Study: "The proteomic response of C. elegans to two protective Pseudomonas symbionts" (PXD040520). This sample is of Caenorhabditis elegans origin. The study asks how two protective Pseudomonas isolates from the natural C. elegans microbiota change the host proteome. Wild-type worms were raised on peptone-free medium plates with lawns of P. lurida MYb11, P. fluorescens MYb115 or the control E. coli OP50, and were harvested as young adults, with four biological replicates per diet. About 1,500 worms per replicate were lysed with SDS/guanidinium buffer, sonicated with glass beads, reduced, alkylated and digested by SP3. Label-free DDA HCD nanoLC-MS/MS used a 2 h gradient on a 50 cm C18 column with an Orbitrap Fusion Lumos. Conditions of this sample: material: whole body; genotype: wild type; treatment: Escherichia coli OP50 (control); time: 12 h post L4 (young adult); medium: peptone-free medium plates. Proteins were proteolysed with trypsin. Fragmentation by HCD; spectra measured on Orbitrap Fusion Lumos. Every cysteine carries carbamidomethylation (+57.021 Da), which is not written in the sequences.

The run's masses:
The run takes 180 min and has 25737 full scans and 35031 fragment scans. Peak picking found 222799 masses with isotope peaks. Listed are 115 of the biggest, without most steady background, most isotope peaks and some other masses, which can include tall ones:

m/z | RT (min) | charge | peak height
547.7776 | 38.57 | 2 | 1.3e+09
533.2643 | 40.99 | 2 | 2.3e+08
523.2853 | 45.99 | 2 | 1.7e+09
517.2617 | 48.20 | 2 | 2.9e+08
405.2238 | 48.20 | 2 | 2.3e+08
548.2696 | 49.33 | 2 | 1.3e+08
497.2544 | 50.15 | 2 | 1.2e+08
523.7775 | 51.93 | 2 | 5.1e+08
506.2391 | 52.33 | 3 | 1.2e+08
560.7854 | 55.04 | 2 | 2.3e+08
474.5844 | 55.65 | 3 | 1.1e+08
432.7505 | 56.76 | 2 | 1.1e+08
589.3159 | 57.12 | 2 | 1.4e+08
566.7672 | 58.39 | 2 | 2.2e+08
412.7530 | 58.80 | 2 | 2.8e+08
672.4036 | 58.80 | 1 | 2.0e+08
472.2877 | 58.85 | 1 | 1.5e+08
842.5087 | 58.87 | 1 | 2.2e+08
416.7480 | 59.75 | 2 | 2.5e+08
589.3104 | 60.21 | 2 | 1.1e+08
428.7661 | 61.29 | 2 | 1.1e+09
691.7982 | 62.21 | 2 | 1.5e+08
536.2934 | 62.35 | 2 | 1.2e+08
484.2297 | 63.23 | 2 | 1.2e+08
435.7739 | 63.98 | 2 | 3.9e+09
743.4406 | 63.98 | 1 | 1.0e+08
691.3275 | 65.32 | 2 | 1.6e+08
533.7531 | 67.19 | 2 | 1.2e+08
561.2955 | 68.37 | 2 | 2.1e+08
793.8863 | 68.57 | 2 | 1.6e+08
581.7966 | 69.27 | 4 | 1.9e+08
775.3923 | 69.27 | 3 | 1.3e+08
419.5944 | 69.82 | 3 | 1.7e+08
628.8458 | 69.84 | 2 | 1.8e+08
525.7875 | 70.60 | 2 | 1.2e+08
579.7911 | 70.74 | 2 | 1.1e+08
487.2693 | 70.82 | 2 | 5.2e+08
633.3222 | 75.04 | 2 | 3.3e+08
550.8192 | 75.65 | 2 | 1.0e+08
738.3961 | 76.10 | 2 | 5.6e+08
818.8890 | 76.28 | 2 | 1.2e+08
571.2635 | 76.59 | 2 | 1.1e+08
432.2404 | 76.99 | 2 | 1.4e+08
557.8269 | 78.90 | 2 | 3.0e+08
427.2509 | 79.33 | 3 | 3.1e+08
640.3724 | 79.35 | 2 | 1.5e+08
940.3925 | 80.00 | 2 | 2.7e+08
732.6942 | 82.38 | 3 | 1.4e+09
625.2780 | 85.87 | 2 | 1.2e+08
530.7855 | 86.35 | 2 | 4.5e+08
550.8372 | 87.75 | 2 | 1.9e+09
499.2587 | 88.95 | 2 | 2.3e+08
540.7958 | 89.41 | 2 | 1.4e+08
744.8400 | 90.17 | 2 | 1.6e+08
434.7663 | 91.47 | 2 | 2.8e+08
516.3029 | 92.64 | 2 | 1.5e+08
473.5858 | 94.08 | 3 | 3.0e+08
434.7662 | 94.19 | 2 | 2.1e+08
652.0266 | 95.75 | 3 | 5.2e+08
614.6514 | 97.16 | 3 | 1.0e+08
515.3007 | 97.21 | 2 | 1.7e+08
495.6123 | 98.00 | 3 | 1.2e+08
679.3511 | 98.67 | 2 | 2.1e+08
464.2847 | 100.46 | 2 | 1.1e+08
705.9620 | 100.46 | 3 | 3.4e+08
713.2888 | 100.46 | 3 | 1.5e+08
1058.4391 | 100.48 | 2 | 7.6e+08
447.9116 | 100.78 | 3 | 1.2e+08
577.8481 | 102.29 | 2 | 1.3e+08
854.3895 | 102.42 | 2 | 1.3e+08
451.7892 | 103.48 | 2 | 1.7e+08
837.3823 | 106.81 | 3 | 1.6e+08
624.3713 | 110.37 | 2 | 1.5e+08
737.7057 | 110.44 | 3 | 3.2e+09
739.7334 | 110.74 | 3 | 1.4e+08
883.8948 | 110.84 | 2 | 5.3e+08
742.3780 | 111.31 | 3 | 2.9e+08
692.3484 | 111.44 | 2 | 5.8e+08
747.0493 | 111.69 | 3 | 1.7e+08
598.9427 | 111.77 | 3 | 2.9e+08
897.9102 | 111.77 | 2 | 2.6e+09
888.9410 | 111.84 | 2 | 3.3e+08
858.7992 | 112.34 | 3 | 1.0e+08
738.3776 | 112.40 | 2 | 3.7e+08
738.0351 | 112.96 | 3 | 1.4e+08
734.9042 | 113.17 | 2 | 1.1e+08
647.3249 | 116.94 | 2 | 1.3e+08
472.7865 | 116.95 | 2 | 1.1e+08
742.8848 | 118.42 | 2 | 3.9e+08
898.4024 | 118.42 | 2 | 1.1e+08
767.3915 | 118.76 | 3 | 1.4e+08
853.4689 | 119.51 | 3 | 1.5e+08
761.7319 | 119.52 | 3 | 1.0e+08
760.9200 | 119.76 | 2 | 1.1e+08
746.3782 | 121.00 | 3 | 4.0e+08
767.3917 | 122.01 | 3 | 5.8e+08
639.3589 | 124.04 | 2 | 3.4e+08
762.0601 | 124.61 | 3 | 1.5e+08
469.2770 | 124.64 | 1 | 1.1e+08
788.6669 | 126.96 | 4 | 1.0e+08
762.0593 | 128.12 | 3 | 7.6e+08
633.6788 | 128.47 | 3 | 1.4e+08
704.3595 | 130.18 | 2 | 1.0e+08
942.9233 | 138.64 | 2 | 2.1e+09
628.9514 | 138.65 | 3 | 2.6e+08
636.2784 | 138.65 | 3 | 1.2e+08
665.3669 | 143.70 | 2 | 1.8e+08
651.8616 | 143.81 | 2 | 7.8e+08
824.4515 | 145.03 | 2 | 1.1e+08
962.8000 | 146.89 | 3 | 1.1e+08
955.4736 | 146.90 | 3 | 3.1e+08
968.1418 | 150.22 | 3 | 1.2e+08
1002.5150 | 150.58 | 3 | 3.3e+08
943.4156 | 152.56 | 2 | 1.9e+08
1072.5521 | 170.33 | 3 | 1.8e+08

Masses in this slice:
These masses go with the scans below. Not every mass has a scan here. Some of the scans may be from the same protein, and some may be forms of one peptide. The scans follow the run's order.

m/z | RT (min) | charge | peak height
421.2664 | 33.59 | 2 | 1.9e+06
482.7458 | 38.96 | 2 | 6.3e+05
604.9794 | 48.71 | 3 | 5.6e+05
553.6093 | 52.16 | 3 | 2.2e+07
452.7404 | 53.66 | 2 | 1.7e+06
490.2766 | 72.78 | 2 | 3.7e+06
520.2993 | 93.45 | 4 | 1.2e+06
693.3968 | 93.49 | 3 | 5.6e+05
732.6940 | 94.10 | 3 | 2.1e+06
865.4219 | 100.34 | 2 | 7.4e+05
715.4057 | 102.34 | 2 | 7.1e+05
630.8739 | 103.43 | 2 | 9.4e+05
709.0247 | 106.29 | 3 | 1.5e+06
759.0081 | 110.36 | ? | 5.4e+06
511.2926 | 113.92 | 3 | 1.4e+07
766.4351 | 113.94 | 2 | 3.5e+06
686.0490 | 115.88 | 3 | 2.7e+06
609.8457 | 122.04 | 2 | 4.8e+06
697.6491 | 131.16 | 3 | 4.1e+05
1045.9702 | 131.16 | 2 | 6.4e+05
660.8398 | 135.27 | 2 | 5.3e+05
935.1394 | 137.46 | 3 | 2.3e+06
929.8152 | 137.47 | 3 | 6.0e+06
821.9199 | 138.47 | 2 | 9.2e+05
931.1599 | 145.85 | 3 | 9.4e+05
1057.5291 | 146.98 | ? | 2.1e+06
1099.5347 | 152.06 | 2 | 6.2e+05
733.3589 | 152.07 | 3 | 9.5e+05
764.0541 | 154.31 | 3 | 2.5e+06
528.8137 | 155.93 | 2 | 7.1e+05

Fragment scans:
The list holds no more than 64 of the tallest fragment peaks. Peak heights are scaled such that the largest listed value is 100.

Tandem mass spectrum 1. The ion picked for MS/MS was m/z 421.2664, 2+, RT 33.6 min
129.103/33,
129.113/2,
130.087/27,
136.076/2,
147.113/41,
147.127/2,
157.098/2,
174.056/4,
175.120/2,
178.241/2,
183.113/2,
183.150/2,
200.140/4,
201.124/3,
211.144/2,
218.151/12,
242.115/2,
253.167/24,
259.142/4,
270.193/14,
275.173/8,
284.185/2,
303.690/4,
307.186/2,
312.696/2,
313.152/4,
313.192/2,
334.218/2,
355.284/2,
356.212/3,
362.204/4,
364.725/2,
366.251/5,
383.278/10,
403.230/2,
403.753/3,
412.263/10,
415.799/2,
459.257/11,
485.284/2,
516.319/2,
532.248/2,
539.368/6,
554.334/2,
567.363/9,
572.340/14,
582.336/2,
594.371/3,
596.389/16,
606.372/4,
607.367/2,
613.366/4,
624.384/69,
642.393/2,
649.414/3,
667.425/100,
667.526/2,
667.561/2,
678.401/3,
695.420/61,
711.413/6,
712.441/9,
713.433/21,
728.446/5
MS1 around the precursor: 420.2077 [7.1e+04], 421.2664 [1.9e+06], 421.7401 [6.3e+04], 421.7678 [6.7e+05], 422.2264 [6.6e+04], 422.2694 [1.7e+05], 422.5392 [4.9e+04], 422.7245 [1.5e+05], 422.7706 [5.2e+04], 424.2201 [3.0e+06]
Fragment ions:
* 147.113 = y1
* 218.151 = y2
* 275.173 = y3
* 362.204 = y4
* 459.257 = y5
* 572.340 = y6
* 728.446 = y7
* 364.725 = y7++
* 270.193 = b2
* 383.278 = b3
* 567.363 = b5
* 284.185 = b5++
* 624.384 = b6
* 312.696 = b6++
* 695.420 = b7
* 129.103 = y1-H2O
* 130.087 = y1-NH3
* 200.140 = y2-H2O
* 201.124 = y2-NH3
* 554.334 = y6-H2O
* 711.413 = y7-NH3
* 356.212 = y7-NH3++
* 253.167 = b2-NH3
* 366.251 = b3-NH3
* 606.372 = b6-H2O
* 303.690 = b6-H2O++
* 678.401 = b7-NH3
* 355.284 = a3
* 539.368 = a5
* 596.389 = a6
* 667.425 = a7
* 412.263 = precursor-H2O++
* 183.150 = int(LP-CO)
* 211.144 = int(LP)
* 242.115 = int(PSG)
* 313.152 = int(PSGA)
* 129.113 = imm R
Top hit: IRLPSGAK
Reliability: 0.99

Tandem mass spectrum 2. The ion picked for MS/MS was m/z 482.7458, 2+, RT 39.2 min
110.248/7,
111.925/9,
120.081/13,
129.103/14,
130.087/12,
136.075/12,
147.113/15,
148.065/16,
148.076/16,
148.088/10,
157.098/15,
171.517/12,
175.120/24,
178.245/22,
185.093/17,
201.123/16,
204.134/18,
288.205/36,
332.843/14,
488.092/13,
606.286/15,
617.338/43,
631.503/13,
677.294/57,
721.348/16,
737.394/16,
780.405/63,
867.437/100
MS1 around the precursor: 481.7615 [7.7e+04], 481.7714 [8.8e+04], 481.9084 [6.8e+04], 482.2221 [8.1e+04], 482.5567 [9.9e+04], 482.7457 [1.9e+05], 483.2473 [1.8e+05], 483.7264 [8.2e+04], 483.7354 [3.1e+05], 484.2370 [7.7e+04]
Fragment ions: no assignments
Top hit: unknown

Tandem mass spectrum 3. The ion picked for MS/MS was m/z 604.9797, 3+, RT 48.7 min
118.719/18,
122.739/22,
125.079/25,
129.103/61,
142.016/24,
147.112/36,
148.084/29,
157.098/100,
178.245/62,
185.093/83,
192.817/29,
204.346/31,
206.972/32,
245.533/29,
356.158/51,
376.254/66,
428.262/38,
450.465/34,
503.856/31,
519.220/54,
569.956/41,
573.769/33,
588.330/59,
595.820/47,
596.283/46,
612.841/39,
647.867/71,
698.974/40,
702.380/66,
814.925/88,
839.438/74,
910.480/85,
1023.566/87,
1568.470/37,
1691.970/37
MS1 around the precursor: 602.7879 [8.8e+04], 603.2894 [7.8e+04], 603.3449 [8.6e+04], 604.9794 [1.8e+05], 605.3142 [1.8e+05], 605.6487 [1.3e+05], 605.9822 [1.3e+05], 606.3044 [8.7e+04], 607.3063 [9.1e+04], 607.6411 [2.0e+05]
Fragment ions:
* 147.112 = y1
* 376.254 = y3
* 588.330 = y5
* 702.380 = y6
* 839.438 = y7
* 910.480 = y8
* 1023.566 = y9
* 647.867 = y12++
* 814.925 = y15++
* 185.093 = b2
* 356.158 = b4
* 519.220 = b5
* 129.103 = y1-H2O
* 157.098 = a2
Top hit: [Delta:H(2)C(2)]-ASGNYATVIAHNPDTKK
Reliability: 0.90

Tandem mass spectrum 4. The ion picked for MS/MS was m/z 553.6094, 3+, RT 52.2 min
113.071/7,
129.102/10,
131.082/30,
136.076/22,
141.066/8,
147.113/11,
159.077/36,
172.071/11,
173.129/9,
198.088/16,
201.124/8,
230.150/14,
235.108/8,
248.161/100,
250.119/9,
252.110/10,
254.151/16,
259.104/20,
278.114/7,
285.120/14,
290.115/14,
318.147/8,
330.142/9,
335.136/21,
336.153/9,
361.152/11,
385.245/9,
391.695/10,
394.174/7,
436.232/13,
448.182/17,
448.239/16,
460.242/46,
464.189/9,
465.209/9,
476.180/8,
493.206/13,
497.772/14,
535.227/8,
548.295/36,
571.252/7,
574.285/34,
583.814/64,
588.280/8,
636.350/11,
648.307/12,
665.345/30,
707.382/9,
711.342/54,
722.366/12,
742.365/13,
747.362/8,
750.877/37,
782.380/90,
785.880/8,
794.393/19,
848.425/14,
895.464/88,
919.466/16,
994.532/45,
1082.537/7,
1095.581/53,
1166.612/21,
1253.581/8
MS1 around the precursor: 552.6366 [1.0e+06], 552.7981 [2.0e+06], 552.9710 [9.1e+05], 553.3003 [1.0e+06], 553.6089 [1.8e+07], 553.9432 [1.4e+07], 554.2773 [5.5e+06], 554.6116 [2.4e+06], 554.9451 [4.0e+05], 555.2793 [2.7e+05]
Fragment ions:
* 147.113 = y1
* 248.161 = y2
* 460.242 = y4
* 574.285 = y5
* 711.342 = y6
* 782.380 = y7
* 391.695 = y7++
* 895.464 = y8
* 448.239 = y8++
* 994.532 = y9
* 497.772 = y9++
* 1095.581 = y10
* 548.295 = y10++
* 1166.612 = y11
* 583.814 = y11++
* 665.345 = y12++
* 722.366 = y13++
* 750.877 = y14++
* 794.393 = y15++
* 159.077 = b2
* 330.142 = b4
* 493.206 = b5
* 129.102 = y1-H2O
* 230.150 = y2-H2O
* 742.365 = y14-NH3++
* 785.880 = y15-NH3++
* 141.066 = b2-H2O
* 198.088 = b3-H2O
* 476.180 = b5-NH3
* 131.082 = a2
* 465.209 = a5
* 172.071 = int(GN)
* 173.129 = int(TV-CO)
* 201.124 = int(TV)
* 235.108 = int(YA)
* 250.119 = int(NY-CO)
* 252.110 = int(HN)
* 259.104 = int(SGN)
* 278.114 = int(NY)
* 318.147 = int(YAT-H2O)
* 335.136 = int(GNY)
* 336.153 = int(YAT)
* 385.245 = int(ATVI)
* 436.232 = int(IAHN)
* 464.189 = int(HNPD)
* 136.076 = imm Y
Top hit: ASGNYATVIAHNPDTK
Reliability: 0.99

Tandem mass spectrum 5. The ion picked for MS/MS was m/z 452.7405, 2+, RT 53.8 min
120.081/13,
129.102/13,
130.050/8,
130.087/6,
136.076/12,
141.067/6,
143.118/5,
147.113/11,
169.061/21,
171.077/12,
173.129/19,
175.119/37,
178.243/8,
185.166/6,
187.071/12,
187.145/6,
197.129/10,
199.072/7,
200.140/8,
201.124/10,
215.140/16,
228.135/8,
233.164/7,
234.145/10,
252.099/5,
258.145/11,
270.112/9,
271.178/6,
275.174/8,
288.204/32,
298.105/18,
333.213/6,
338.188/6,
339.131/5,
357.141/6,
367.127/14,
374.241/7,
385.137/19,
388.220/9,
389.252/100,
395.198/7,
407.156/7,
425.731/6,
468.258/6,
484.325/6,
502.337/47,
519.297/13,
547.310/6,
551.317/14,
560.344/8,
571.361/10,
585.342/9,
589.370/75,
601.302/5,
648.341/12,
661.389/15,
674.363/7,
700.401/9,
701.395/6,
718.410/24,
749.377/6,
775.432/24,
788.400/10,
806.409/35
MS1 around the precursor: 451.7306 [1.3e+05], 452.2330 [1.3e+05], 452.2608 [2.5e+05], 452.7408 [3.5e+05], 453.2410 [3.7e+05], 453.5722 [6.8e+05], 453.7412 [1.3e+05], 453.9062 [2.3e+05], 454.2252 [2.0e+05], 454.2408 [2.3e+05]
Fragment ions:
* 175.119 = y1
* 288.204 = y2
* 389.252 = y3
* 502.337 = y4
* 589.370 = y5
* 718.410 = y6
* 775.432 = y7
* 388.220 = y7++
* 187.071 = b2
* 271.178 = y2-NH3
* 484.325 = y4-H2O
* 571.361 = y5-H2O
* 700.401 = y6-H2O
* 169.061 = b2-H2O
* 298.105 = b3-H2O
* 385.137 = b4-H2O
* 173.129 = int(SL-CO)
* 187.145 = int(LT-CO)
* 197.129 = int(LT-H2O)
* 201.124 = int(SL)
* 215.140 = int(LT)
Top hit: EGESLTLR
Reliability: 0.99

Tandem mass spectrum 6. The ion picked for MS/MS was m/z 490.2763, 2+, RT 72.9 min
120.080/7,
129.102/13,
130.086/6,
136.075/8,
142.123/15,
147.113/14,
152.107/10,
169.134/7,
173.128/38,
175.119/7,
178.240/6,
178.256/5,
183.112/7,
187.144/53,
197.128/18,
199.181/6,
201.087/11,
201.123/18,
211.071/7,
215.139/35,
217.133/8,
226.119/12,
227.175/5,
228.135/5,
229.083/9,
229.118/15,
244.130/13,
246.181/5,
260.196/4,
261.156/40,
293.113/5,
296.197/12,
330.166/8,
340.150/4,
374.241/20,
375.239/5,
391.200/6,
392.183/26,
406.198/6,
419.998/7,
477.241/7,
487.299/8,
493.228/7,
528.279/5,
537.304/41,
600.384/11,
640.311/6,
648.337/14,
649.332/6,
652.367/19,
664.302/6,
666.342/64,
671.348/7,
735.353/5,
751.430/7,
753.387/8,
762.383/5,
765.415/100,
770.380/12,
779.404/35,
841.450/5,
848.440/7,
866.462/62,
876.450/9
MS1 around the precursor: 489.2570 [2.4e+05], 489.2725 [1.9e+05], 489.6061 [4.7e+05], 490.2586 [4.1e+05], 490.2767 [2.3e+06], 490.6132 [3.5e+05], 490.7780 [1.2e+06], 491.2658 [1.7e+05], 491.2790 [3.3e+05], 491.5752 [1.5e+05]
Fragment ions:
* 147.113 = y1
* 261.156 = y2
* 374.241 = y3
* 537.304 = y4
* 666.342 = y5
* 765.415 = y6
* 866.462 = y7
* 215.139 = b2
* 129.102 = y1-H2O
* 130.086 = y1-NH3
* 244.130 = y2-NH3
* 648.337 = y5-H2O
* 197.128 = b2-H2O
* 296.197 = b3-H2O
* 187.144 = a2
* 173.128 = int(TV-CO)
* 183.112 = int(TV-H2O)
* 201.123 = int(TV)
* 228.135 = int(LN)
* 229.118 = int(VE)
* 293.113 = int(EY)
* 330.166 = int(TVE)
* 391.200 = int(YLN)
* 392.183 = int(VEY)
* 406.198 = int(EYL)
* 493.228 = int(TVEY)
* 136.075 = imm Y
Top hit: LTVEYLNK
Reliability: 0.99

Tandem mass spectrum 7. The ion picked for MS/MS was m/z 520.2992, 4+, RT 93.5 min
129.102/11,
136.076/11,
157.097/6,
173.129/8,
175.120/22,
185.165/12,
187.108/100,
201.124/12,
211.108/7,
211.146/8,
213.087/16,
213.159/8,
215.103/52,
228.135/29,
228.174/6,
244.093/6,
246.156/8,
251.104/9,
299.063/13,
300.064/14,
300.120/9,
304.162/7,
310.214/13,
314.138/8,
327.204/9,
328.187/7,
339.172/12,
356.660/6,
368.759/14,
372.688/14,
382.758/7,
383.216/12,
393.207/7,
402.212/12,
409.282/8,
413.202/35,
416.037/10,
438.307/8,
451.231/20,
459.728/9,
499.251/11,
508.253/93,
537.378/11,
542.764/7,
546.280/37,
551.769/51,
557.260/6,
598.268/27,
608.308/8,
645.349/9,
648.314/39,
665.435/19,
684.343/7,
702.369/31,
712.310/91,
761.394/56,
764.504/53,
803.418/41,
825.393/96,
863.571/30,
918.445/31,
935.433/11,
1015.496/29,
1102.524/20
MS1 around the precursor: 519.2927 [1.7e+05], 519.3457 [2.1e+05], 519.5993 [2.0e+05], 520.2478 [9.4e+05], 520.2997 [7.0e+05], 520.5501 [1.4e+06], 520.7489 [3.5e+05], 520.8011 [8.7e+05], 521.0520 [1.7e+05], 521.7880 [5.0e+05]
Fragment ions:
* 175.120 = y1
* 246.156 = y2
* 383.216 = y3
* 546.280 = y4
* 645.349 = y5
* 702.369 = y6
* 803.418 = y7
* 402.212 = y7++
* 918.445 = y8
* 459.728 = y8++
* 1015.496 = y9
* 508.253 = y9++
* 339.172 = y9+++
* 1102.524 = y10
* 551.769 = y10++
* 608.308 = y11++
* 228.135 = b2
* 327.204 = b3
* 665.435 = b6
* 764.504 = b7
* 382.758 = b7++
* 863.571 = b8
* 393.207 = y7-H2O++
* 499.251 = y9-H2O++
* 542.764 = y10-H2O++
* 211.108 = b2-NH3
* 129.102 = int(GV-CO)
* 157.097 = int(GV)
* 173.129 = int(IS-CO)
* 185.165 = int(LV-CO)
* 201.124 = int(IS)
* 211.146 = int(PL)
* 213.087 = int(PD)
* 213.159 = int(LV)
* 300.120 = int(SPD)
* 310.214 = int(PLV)
* 409.282 = int(PLVV)
* 413.202 = int(ISPD)
* 438.307 = int(VKPL)
* 136.076 = imm Y
Top hit: VQVKPLVVISPDTGVYHAR
Reliability: 0.99

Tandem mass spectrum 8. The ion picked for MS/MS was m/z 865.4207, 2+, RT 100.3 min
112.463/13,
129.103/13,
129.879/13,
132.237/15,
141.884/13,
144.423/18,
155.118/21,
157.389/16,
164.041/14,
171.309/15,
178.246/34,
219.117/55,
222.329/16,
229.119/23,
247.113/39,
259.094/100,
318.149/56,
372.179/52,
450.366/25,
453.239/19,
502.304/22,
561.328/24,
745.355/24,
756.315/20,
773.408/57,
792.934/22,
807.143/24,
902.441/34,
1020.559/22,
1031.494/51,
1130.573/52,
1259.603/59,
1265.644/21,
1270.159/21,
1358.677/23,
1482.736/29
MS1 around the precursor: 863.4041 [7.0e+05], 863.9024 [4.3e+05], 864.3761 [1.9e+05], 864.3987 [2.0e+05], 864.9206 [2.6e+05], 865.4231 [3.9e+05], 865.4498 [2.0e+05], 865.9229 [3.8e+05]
Fragment ions:
* 561.328 = y5
* 773.408 = y7
* 902.441 = y8
* 1031.494 = y9
* 1130.573 = y10
* 1259.603 = y11
* 1358.677 = y12
* 259.094 = b2
* 372.179 = b3
* 129.103 = y1-H2O
* 453.239 = b4-H2O
* 229.119 = int(VE)
Top hit: EEIVEVEEPDTELAK
Reliability: 0.99

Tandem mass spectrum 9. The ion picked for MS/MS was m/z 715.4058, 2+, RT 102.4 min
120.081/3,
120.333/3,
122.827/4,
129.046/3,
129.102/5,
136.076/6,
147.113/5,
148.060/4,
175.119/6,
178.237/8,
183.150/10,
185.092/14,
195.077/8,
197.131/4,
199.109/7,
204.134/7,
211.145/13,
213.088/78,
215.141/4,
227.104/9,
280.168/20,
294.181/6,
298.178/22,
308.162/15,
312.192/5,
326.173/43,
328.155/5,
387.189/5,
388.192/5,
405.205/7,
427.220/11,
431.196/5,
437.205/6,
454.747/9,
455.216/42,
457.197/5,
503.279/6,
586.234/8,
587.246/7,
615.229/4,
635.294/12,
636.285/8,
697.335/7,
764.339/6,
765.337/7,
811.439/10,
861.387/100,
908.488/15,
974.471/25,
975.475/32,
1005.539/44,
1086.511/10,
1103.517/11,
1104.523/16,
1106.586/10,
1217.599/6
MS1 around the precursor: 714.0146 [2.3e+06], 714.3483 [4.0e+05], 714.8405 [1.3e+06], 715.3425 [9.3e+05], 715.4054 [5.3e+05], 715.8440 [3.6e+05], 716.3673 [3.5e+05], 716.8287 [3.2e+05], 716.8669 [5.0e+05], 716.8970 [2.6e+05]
Fragment ions:
* 147.113 = y1
* 204.134 = y2
* 811.439 = y9
* 908.488 = y10
* 454.747 = y10++
* 1005.539 = y11
* 503.279 = y11++
* 1106.586 = y12
* 211.145 = b2
* 129.102 = y1-H2O
* 183.150 = a2
* 294.181 = int(PIT-H2O)
* 312.192 = int(PIT)
Top hit: LPITPPPGIAGPDGK
Reliability: 0.99

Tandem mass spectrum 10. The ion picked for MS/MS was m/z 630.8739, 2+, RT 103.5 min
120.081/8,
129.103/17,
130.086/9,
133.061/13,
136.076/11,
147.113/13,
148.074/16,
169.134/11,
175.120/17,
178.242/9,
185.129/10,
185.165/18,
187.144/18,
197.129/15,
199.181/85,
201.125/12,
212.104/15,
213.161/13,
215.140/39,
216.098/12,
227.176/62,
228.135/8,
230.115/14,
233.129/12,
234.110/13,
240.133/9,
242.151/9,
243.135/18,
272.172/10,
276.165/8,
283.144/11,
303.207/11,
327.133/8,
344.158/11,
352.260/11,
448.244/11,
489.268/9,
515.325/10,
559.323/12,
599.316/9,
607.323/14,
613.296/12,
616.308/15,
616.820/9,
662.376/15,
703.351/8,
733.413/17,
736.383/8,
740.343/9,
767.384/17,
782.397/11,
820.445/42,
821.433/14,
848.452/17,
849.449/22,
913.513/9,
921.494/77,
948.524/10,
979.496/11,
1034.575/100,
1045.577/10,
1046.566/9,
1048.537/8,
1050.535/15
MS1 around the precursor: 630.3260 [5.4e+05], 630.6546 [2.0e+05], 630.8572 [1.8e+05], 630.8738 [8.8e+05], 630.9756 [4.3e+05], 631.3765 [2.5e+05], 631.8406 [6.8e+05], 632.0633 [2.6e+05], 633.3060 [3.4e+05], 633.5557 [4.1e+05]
Fragment ions:
* 147.113 = y1
* 448.244 = y4
* 662.376 = y6
* 733.413 = y7
* 820.445 = y8
* 921.494 = y9
* 1034.575 = y10
* 227.176 = b2
* 129.103 = y1-H2O
* 130.086 = y1-NH3
* 199.181 = a2
Top hit: LIITSATLDSVK
Reliability: 0.99

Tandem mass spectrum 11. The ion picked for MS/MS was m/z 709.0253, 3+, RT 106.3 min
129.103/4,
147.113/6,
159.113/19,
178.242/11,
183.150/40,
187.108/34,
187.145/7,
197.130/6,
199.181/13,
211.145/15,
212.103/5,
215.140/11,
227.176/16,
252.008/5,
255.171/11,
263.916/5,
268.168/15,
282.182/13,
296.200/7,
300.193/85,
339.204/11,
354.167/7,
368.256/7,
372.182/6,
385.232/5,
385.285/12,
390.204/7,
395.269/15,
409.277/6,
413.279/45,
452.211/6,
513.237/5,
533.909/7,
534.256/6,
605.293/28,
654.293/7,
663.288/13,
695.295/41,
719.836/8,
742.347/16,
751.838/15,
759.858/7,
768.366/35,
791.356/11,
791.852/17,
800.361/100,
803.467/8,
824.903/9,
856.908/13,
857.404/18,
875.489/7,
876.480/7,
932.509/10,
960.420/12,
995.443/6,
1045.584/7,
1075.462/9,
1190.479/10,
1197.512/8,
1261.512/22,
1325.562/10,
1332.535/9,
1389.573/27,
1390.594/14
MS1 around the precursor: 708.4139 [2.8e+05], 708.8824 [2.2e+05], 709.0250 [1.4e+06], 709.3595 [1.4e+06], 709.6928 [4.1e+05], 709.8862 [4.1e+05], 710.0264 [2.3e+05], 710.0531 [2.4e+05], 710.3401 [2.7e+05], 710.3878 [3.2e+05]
Fragment ions:
* 147.113 = y1
* 390.204 = y3
* 605.293 = y5
* 742.347 = y6
* 960.420 = y8
* 1075.462 = y9
* 1190.479 = y10
* 1261.512 = y11
* 1332.535 = y12
* 1389.573 = y13
* 695.295 = y13++
* 751.838 = y14++
* 800.361 = y15++
* 856.908 = y16++
* 187.108 = b2
* 300.193 = b3
* 413.279 = b4
* 129.103 = y1-H2O
* 372.182 = y3-H2O
* 1197.512 = y11-CH4SO
* 719.836 = y14-CH4SO++
* 768.366 = y15-CH4SO++
* 791.356 = y15-H2O++
* 791.852 = y15-NH3++
* 824.903 = y16-CH4SO++
* 282.182 = b3-H2O
* 395.269 = b4-H2O
* 159.113 = a2
* 385.285 = a4
* 183.150 = int(LP-CO)
* 199.181 = int(LL-CO)
* 211.145 = int(LP)
* 227.176 = int(LL)
* 268.168 = int(PIG)
* 339.204 = int(PIGA)
* 857.404 = y16++ 13C
Top hit: SVLLLPIGAADDM[Oxidation]AHSQNEK
Reliability: 0.99

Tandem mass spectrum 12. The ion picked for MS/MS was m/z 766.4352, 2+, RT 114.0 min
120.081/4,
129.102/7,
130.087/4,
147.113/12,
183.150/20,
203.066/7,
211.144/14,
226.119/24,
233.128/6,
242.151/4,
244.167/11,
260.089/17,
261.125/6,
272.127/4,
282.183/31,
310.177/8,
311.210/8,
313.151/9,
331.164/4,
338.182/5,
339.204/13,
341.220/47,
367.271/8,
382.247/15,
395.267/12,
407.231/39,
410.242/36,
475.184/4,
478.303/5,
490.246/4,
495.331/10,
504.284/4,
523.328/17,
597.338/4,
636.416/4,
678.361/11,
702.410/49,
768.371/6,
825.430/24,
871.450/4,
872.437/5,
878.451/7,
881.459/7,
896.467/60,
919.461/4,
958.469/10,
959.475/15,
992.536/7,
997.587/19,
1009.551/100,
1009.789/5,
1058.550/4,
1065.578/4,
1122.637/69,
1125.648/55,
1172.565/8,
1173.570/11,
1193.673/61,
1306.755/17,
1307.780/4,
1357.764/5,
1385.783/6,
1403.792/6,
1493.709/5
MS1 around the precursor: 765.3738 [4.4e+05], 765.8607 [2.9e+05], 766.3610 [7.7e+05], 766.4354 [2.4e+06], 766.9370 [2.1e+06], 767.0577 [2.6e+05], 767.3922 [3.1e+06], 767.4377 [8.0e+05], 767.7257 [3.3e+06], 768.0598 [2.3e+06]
Fragment ions:
* 147.113 = y1
* 310.177 = y2
* 407.231 = y3
* 678.361 = y5
* 825.430 = y6
* 896.467 = y7
* 1009.551 = y8
* 1122.637 = y9
* 1193.673 = y10
* 597.338 = y10++
* 1306.755 = y11
* 702.410 = y12++
* 226.119 = b3
* 339.204 = b4
* 410.242 = b5
* 523.328 = b6
* 636.416 = b7
* 1125.648 = b11
* 129.102 = y1-H2O
* 130.087 = y1-NH3
* 878.451 = y7-H2O
* 311.210 = a4
* 382.247 = a5
* 495.331 = a6
* 183.150 = int(PL-CO)
* 211.144 = int(PL)
* 233.128 = int(PY-CO)
* 261.125 = int(PY)
* 282.183 = int(APL)
* 395.267 = int(PLAI)
* 490.246 = int(AFRD)
* 120.081 = imm F
Top hit: GAPLAIIAFRDPYK
Reliability: 0.99

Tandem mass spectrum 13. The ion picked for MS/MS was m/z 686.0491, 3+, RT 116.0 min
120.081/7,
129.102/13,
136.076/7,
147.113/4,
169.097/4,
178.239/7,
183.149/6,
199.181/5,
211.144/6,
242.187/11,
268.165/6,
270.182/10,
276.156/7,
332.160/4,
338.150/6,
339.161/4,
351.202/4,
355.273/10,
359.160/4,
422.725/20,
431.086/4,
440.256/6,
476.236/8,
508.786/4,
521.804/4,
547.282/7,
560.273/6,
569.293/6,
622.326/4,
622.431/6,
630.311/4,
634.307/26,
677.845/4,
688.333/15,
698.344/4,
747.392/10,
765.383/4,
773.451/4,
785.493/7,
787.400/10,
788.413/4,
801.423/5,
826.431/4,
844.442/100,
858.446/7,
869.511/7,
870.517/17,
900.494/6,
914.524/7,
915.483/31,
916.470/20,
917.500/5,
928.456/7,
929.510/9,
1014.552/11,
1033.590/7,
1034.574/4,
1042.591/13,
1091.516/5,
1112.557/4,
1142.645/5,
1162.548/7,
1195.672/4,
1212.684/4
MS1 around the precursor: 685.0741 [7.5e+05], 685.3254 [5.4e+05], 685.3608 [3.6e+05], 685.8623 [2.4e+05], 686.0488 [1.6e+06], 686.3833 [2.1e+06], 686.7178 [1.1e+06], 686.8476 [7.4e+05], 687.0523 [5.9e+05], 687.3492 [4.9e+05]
Fragment ions:
* 147.113 = y1
* 276.156 = y2
* 476.236 = y4
* 547.282 = y5
* 634.307 = y6
* 747.392 = y7
* 844.442 = y8
* 422.725 = y8++
* 915.483 = y9
* 1014.552 = y10
* 242.187 = b2
* 355.273 = b3
* 622.431 = b6
* 785.493 = b7
* 914.524 = b8
* 1042.591 = b9
* 521.804 = b9++
* 1212.684 = b11
* 129.102 = y1-H2O
* 826.431 = y8-H2O
* 1195.672 = b11-NH3
* 169.097 = int(AP)
* 183.149 = int(IP-CO)
* 211.144 = int(IP)
* 268.165 = int(IPG)
* 359.160 = int(SAAE)
* 560.273 = int(PGLYE)
* 569.293 = int(PLSAAE)
* 688.333 = int(PGLYEQ)
* 136.076 = imm Y
Top hit: IKIPGLYEQVAPLSAAEEK
Reliability: 0.99

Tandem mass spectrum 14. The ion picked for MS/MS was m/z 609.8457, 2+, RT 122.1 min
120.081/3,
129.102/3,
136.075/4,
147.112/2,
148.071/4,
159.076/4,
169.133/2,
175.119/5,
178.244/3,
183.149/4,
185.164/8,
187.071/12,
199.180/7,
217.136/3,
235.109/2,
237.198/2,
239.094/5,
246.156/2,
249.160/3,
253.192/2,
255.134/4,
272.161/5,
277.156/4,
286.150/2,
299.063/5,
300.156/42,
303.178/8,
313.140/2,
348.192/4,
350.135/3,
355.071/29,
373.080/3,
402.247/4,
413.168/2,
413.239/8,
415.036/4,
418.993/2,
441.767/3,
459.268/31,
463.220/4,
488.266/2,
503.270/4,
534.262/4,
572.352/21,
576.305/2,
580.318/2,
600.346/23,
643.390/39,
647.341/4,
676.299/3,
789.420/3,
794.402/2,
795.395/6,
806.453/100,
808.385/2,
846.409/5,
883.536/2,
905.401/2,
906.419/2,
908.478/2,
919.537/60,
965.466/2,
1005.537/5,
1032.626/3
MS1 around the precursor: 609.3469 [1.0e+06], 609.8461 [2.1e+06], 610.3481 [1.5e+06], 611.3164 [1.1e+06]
Fragment ions:
* 175.119 = y1
* 246.156 = y2
* 303.178 = y3
* 402.247 = y4
* 459.268 = y5
* 572.352 = y6
* 643.390 = y7
* 806.453 = y8
* 919.537 = y9
* 1032.626 = y10
* 187.071 = b2
* 300.156 = b3
* 413.239 = b4
* 576.305 = b5
* 647.341 = b6
* 286.150 = y3-NH3
* 789.420 = y8-NH3
* 159.076 = a2
* 272.161 = a3
* 235.109 = int(YA)
* 249.160 = int(IY-CO)
* 277.156 = int(IY)
* 348.192 = int(IYA)
* 136.075 = imm Y
Top hit: DAIIYALGVGAR
Reliability: 0.99

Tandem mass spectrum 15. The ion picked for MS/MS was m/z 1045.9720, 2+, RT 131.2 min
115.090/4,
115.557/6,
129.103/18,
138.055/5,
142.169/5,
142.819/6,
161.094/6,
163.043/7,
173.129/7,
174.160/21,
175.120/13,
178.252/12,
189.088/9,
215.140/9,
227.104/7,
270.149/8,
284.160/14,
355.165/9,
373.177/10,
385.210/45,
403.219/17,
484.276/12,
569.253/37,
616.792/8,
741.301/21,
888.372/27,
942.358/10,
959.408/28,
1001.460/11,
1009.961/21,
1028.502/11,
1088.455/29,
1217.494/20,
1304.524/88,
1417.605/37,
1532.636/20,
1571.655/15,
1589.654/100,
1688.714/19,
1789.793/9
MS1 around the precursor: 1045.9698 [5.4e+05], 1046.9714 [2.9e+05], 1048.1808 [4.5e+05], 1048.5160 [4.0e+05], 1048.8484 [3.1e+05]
Fragment ions:
* 175.120 = y1
* 569.253 = y4
* 741.301 = y6
* 888.372 = y7
* 959.408 = y8
* 1088.455 = y9
* 1217.494 = y10
* 1304.524 = y11
* 1417.605 = y12
* 1532.636 = y13
* 1589.654 = y14
* 1688.714 = y15
* 1789.793 = y16
* 189.088 = b2
* 403.219 = b4
* 1571.655 = y14-H2O
* 284.160 = b3-H2O
* 385.210 = b4-H2O
* 484.276 = b5-H2O
* 161.094 = a2
* 215.140 = int(TL)
Top hit: STLTVGDISEEAFGDYACR
Reliability: 0.99

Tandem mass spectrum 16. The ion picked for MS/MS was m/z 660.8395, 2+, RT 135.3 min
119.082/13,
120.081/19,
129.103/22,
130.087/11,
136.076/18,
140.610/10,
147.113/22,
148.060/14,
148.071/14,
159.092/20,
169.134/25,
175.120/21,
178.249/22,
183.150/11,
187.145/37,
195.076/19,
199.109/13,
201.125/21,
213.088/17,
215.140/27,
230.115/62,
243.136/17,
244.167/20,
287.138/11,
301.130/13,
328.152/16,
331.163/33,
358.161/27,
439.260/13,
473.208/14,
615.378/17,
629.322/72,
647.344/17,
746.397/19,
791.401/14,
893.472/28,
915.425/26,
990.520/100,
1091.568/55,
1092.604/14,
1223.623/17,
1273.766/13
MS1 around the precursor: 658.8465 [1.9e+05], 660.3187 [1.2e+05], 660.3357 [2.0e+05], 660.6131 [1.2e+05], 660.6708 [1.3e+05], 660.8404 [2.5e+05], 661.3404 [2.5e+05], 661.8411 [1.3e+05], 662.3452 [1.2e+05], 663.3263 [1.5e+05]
Fragment ions:
* 147.113 = y1
* 746.397 = y5
* 893.472 = y6
* 990.520 = y7
* 1091.568 = y8
* 230.115 = b2
* 331.163 = b3
* 129.103 = y1-H2O
* 130.087 = y1-NH3
* 213.088 = b2-NH3
* 120.081 = imm F
* 159.092 = imm W
Top hit: TQTPFWNWLK
Reliability: 0.99

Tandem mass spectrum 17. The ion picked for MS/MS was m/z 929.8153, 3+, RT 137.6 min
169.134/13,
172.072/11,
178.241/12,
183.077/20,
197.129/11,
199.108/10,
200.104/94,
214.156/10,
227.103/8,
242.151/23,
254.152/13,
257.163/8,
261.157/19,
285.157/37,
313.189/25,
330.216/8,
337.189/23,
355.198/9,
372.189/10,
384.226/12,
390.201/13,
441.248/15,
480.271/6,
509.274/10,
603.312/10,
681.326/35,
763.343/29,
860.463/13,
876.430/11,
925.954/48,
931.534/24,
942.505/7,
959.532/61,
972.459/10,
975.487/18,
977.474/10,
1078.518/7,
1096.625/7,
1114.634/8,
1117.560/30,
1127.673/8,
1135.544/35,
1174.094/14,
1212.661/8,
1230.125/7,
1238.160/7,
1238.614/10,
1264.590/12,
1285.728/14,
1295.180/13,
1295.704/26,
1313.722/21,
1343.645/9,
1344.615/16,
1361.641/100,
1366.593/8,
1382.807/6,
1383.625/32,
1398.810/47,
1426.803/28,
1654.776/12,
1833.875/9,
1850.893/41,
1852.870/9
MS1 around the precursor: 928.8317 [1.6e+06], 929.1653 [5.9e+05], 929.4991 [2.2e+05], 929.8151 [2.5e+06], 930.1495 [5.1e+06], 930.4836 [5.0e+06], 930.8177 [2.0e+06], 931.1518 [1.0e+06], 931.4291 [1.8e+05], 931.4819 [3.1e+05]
Fragment ions: no assignments
Top hit: unassigned

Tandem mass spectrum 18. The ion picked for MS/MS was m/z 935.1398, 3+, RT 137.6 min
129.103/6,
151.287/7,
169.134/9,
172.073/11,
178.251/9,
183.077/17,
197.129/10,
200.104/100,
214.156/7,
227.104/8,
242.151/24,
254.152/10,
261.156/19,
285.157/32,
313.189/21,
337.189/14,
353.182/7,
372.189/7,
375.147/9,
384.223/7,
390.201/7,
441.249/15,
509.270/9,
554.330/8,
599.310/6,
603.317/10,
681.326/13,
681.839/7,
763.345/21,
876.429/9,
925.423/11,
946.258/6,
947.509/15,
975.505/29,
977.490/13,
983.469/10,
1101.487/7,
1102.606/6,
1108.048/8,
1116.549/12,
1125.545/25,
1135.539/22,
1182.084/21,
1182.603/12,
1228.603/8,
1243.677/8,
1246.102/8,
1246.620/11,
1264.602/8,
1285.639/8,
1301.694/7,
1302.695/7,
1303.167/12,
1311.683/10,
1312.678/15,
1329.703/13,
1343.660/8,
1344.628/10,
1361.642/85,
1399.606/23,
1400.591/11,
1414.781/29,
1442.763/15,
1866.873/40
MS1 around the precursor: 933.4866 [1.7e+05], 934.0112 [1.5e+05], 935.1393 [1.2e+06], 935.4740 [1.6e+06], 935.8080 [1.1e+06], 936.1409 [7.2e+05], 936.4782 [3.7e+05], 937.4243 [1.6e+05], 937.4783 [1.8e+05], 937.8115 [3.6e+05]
Fragment ions: no assignments
Top hit: no confident match

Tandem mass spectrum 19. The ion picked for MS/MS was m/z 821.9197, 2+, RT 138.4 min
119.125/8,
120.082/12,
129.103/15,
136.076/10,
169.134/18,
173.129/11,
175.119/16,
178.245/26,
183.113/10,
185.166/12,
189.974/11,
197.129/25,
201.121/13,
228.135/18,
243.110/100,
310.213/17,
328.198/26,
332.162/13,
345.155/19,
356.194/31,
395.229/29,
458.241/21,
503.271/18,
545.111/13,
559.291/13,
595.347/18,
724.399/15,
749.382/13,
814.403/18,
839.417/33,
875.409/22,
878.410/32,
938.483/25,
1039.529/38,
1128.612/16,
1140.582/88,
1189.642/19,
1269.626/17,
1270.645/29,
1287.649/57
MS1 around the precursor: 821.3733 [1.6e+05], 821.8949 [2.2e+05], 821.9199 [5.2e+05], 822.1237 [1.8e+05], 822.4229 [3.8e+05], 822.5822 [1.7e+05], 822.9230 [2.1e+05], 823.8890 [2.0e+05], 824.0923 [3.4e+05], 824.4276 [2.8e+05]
Fragment ions:
* 395.229 = y3
* 595.347 = y5
* 839.417 = y7
* 938.483 = y8
* 1039.529 = y9
* 1140.582 = y10
* 1287.649 = y11
* 243.110 = b3
* 356.194 = b4
* 129.103 = y1-H2O
* 749.382 = y13-NH3++
* 328.198 = a4
* 228.135 = int(NL)
* 120.082 = imm F
Top hit: GANLFTTVDESIFTK
Reliability: 0.99

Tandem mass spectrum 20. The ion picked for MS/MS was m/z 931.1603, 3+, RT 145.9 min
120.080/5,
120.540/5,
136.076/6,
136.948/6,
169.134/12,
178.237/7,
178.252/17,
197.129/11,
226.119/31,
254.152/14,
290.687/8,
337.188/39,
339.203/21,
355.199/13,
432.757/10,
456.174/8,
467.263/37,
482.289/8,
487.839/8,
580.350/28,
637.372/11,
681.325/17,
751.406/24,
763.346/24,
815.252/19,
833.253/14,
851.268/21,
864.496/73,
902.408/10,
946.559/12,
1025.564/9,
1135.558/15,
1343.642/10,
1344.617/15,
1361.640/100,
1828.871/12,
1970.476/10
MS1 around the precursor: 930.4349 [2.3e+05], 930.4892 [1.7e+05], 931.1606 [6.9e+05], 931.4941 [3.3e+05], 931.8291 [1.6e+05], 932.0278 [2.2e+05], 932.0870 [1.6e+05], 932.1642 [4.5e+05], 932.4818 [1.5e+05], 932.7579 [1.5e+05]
Fragment ions:
* 763.346 = y6
* 1135.558 = y10
* 1361.640 = y12
* 681.325 = y12++
* 226.119 = b2
* 339.203 = b3
* 467.263 = b4
* 580.350 = b5
* 637.372 = b6
* 751.406 = b7
* 864.496 = b8
* 1343.642 = y12-H2O
* 1344.617 = y12-NH3
* 169.134 = int(VP-CO)
* 197.129 = int(VP)
* 254.152 = int(PVG)
* 355.199 = int(PVGT)
Top hit: [Delta:H(2)C(2)]-AQIQIGNIVPVGTLPEGTTICNVENK
Reliability: 0.40

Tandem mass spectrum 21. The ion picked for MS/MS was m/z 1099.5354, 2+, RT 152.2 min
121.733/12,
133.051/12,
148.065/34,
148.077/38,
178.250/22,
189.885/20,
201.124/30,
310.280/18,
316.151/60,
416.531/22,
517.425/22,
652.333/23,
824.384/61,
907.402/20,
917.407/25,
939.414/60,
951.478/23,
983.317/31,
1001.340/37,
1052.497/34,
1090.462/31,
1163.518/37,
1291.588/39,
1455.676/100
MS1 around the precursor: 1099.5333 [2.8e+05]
Fragment ions:
* 652.333 = y5
* 824.384 = y7
* 939.414 = y8
* 1052.497 = y9
* 1455.676 = y12
* 201.124 = b2
* 316.151 = b3
* 1163.518 = y10-NH3
* 1291.588 = y11-NH3
Top hit: TVDLTNVFQQIDGDYDNLK
Reliability: 0.90

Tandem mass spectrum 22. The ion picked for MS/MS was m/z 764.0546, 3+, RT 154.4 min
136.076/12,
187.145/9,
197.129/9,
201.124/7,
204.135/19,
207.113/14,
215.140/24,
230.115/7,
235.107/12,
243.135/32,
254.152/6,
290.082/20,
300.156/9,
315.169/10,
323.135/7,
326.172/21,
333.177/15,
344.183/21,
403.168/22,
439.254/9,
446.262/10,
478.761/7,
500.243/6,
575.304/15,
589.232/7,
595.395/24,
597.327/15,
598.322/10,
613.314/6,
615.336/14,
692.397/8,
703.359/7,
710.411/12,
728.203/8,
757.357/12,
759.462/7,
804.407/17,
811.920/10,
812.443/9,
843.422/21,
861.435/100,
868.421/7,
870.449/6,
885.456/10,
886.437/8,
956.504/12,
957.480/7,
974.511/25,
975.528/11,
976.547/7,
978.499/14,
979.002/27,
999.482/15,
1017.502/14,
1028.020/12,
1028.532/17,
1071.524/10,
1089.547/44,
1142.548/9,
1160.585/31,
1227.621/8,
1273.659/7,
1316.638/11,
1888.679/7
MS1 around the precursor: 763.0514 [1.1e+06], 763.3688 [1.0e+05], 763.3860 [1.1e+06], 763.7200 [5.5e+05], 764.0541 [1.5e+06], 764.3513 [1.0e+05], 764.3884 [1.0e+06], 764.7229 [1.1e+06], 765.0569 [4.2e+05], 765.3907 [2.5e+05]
Fragment ions:
* 204.135 = y2
* 333.177 = y3
* 446.262 = y4
* 575.304 = y5
* 703.359 = y6
* 804.407 = y7
* 861.435 = y8
* 974.511 = y9
* 1089.547 = y10
* 1160.585 = y11
* 1273.659 = y12
* 243.135 = b2
* 344.183 = b3
* 615.336 = b6
* 1017.502 = b9
* 1316.638 = b12
* 315.169 = y3-H2O
* 843.422 = y8-H2O
* 956.504 = y9-H2O
* 957.480 = y9-NH3
* 478.761 = y9-H2O++
* 1071.524 = y10-H2O
* 326.172 = b3-H2O
* 439.254 = b4-H2O
* 597.327 = b6-H2O
* 710.411 = b7-H2O
* 870.449 = b8-H2O
* 999.482 = b9-H2O
* 215.140 = a2
* 230.115 = int(TQ)
* 290.082 = int(CE)
* 300.156 = int(LAD)
* 403.168 = int(ICE)
Top hit: LETIGTICELADLGTQELEGK
Reliability: 0.99

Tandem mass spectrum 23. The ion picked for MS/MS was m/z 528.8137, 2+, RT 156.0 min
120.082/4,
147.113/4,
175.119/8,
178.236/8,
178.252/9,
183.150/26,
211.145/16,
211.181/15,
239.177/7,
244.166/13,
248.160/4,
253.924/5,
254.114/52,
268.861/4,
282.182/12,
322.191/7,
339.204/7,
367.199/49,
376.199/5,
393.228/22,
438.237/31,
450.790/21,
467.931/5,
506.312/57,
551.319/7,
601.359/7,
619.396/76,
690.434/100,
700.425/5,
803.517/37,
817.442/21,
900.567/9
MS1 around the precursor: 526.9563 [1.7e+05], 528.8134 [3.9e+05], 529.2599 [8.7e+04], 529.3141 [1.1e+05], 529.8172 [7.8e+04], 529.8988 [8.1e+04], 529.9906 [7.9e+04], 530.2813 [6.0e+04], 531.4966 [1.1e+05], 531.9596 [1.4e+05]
Fragment ions:
* 175.119 = y1
* 322.191 = y2
* 393.228 = y3
* 506.312 = y4
* 619.396 = y5
* 690.434 = y6
* 803.517 = y7
* 900.567 = y8
* 450.790 = y8++
* 254.114 = b3
* 367.199 = b4
* 438.237 = b5
* 551.319 = b6
* 376.199 = y3-NH3
* 339.204 = a4
* 183.150 = int(PL-CO)
* 211.145 = int(PL)
* 282.182 = int(APL)
* 120.082 = imm F
Top hit: [Formyl]-GAPLAIIAFR
Reliability: 0.90

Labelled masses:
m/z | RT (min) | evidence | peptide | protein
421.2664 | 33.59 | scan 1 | IRLPSGAK | rpl-8
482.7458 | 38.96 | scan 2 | unknown | -
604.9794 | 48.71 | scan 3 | [Delta:H(2)C(2)]-ASGNYATVIAHNPDTKK | rpl-8
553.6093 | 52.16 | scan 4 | ASGNYATVIAHNPDTK | rpl-8
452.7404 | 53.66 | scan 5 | EGESLTLR | wrk-1
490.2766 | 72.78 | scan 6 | LTVEYLNK | pes-9
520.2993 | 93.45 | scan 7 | VQVKPLVVISPDTGVYHAR | wrk-1
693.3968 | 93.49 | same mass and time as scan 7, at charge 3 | VQVKPLVVISPDTGVYHAR | wrk-1
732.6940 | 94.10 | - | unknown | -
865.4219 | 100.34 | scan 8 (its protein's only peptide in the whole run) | EEIVEVEEPDTELAK | Major facilitator superfamily (MFS) profile domain-containing protein (Q9XXQ4) (rests on one peptide)
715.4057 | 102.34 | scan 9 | LPITPPPGIAGPDGK | ndua-7
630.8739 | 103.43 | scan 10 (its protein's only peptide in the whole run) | LIITSATLDSVK | mog-5 (rests on one peptide)
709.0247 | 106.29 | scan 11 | SVLLLPIGAADDM[Oxidation]AHSQNEK | pes-9
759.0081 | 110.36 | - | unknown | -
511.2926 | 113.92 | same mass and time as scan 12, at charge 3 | GAPLAIIAFRDPYK | rpl-8
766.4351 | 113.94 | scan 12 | GAPLAIIAFRDPYK | rpl-8
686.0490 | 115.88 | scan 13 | IKIPGLYEQVAPLSAAEEK | pes-9
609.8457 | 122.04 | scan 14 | DAIIYALGVGAR | maoc-1
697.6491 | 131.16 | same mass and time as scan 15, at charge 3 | STLTVGDISEEAFGDYACR | wrk-1
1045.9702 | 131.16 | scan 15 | STLTVGDISEEAFGDYACR | wrk-1
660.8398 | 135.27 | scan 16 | TQTPFWNWLK | ndua-7
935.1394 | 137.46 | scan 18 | unknown | -
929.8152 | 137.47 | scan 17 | unknown | -
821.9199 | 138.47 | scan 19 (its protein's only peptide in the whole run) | GANLFTTVDESIFTK | endu-2 (rests on one peptide)
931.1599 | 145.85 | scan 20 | [Delta:H(2)C(2)]-AQIQIGNIVPVGTLPEGTTICNVENK (only a guess) | rpl-8, if the peptide is right
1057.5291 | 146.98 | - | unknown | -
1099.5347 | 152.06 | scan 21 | TVDLTNVFQQIDGDYDNLK | pes-9
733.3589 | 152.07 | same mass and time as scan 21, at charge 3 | TVDLTNVFQQIDGDYDNLK | pes-9
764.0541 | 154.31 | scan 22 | LETIGTICELADLGTQELEGK | pes-9
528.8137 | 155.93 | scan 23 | [Formyl]-GAPLAIIAFR | rpl-8

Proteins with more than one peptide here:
- Scans 1, 3, 4, 12 and 23: 5 peptides of Large ribosomal subunit protein uL2 (rpl-8, Q9XVF7). These scans cover residues 55-68, 129-145 and 148-155 of its 260 residues. Scan 20 may belong here too.
- Scans 5, 7 and 15: 3 peptides of Ig-like domain-containing protein (wrk-1, H2KZN8). These scans cover residues 31-38, 111-129 and 271-289 of its 436 residues.
- Scans 6, 11, 13, 21 and 22: 5 peptides of Peptidase M20 dimerisation domain-containing protein (pes-9, O18000). These scans cover residues 2-20, 53-73, 257-275, 356-363 and 431-450 of its 473 residues.
- Scans 9 and 16: 2 peptides of NADH dehydrogenase [ubiquinone] 1 alpha subcomplex subunit 7 (ndua-7, O02267). These scans cover residues 15-24 and 33-47 of its 168 residues.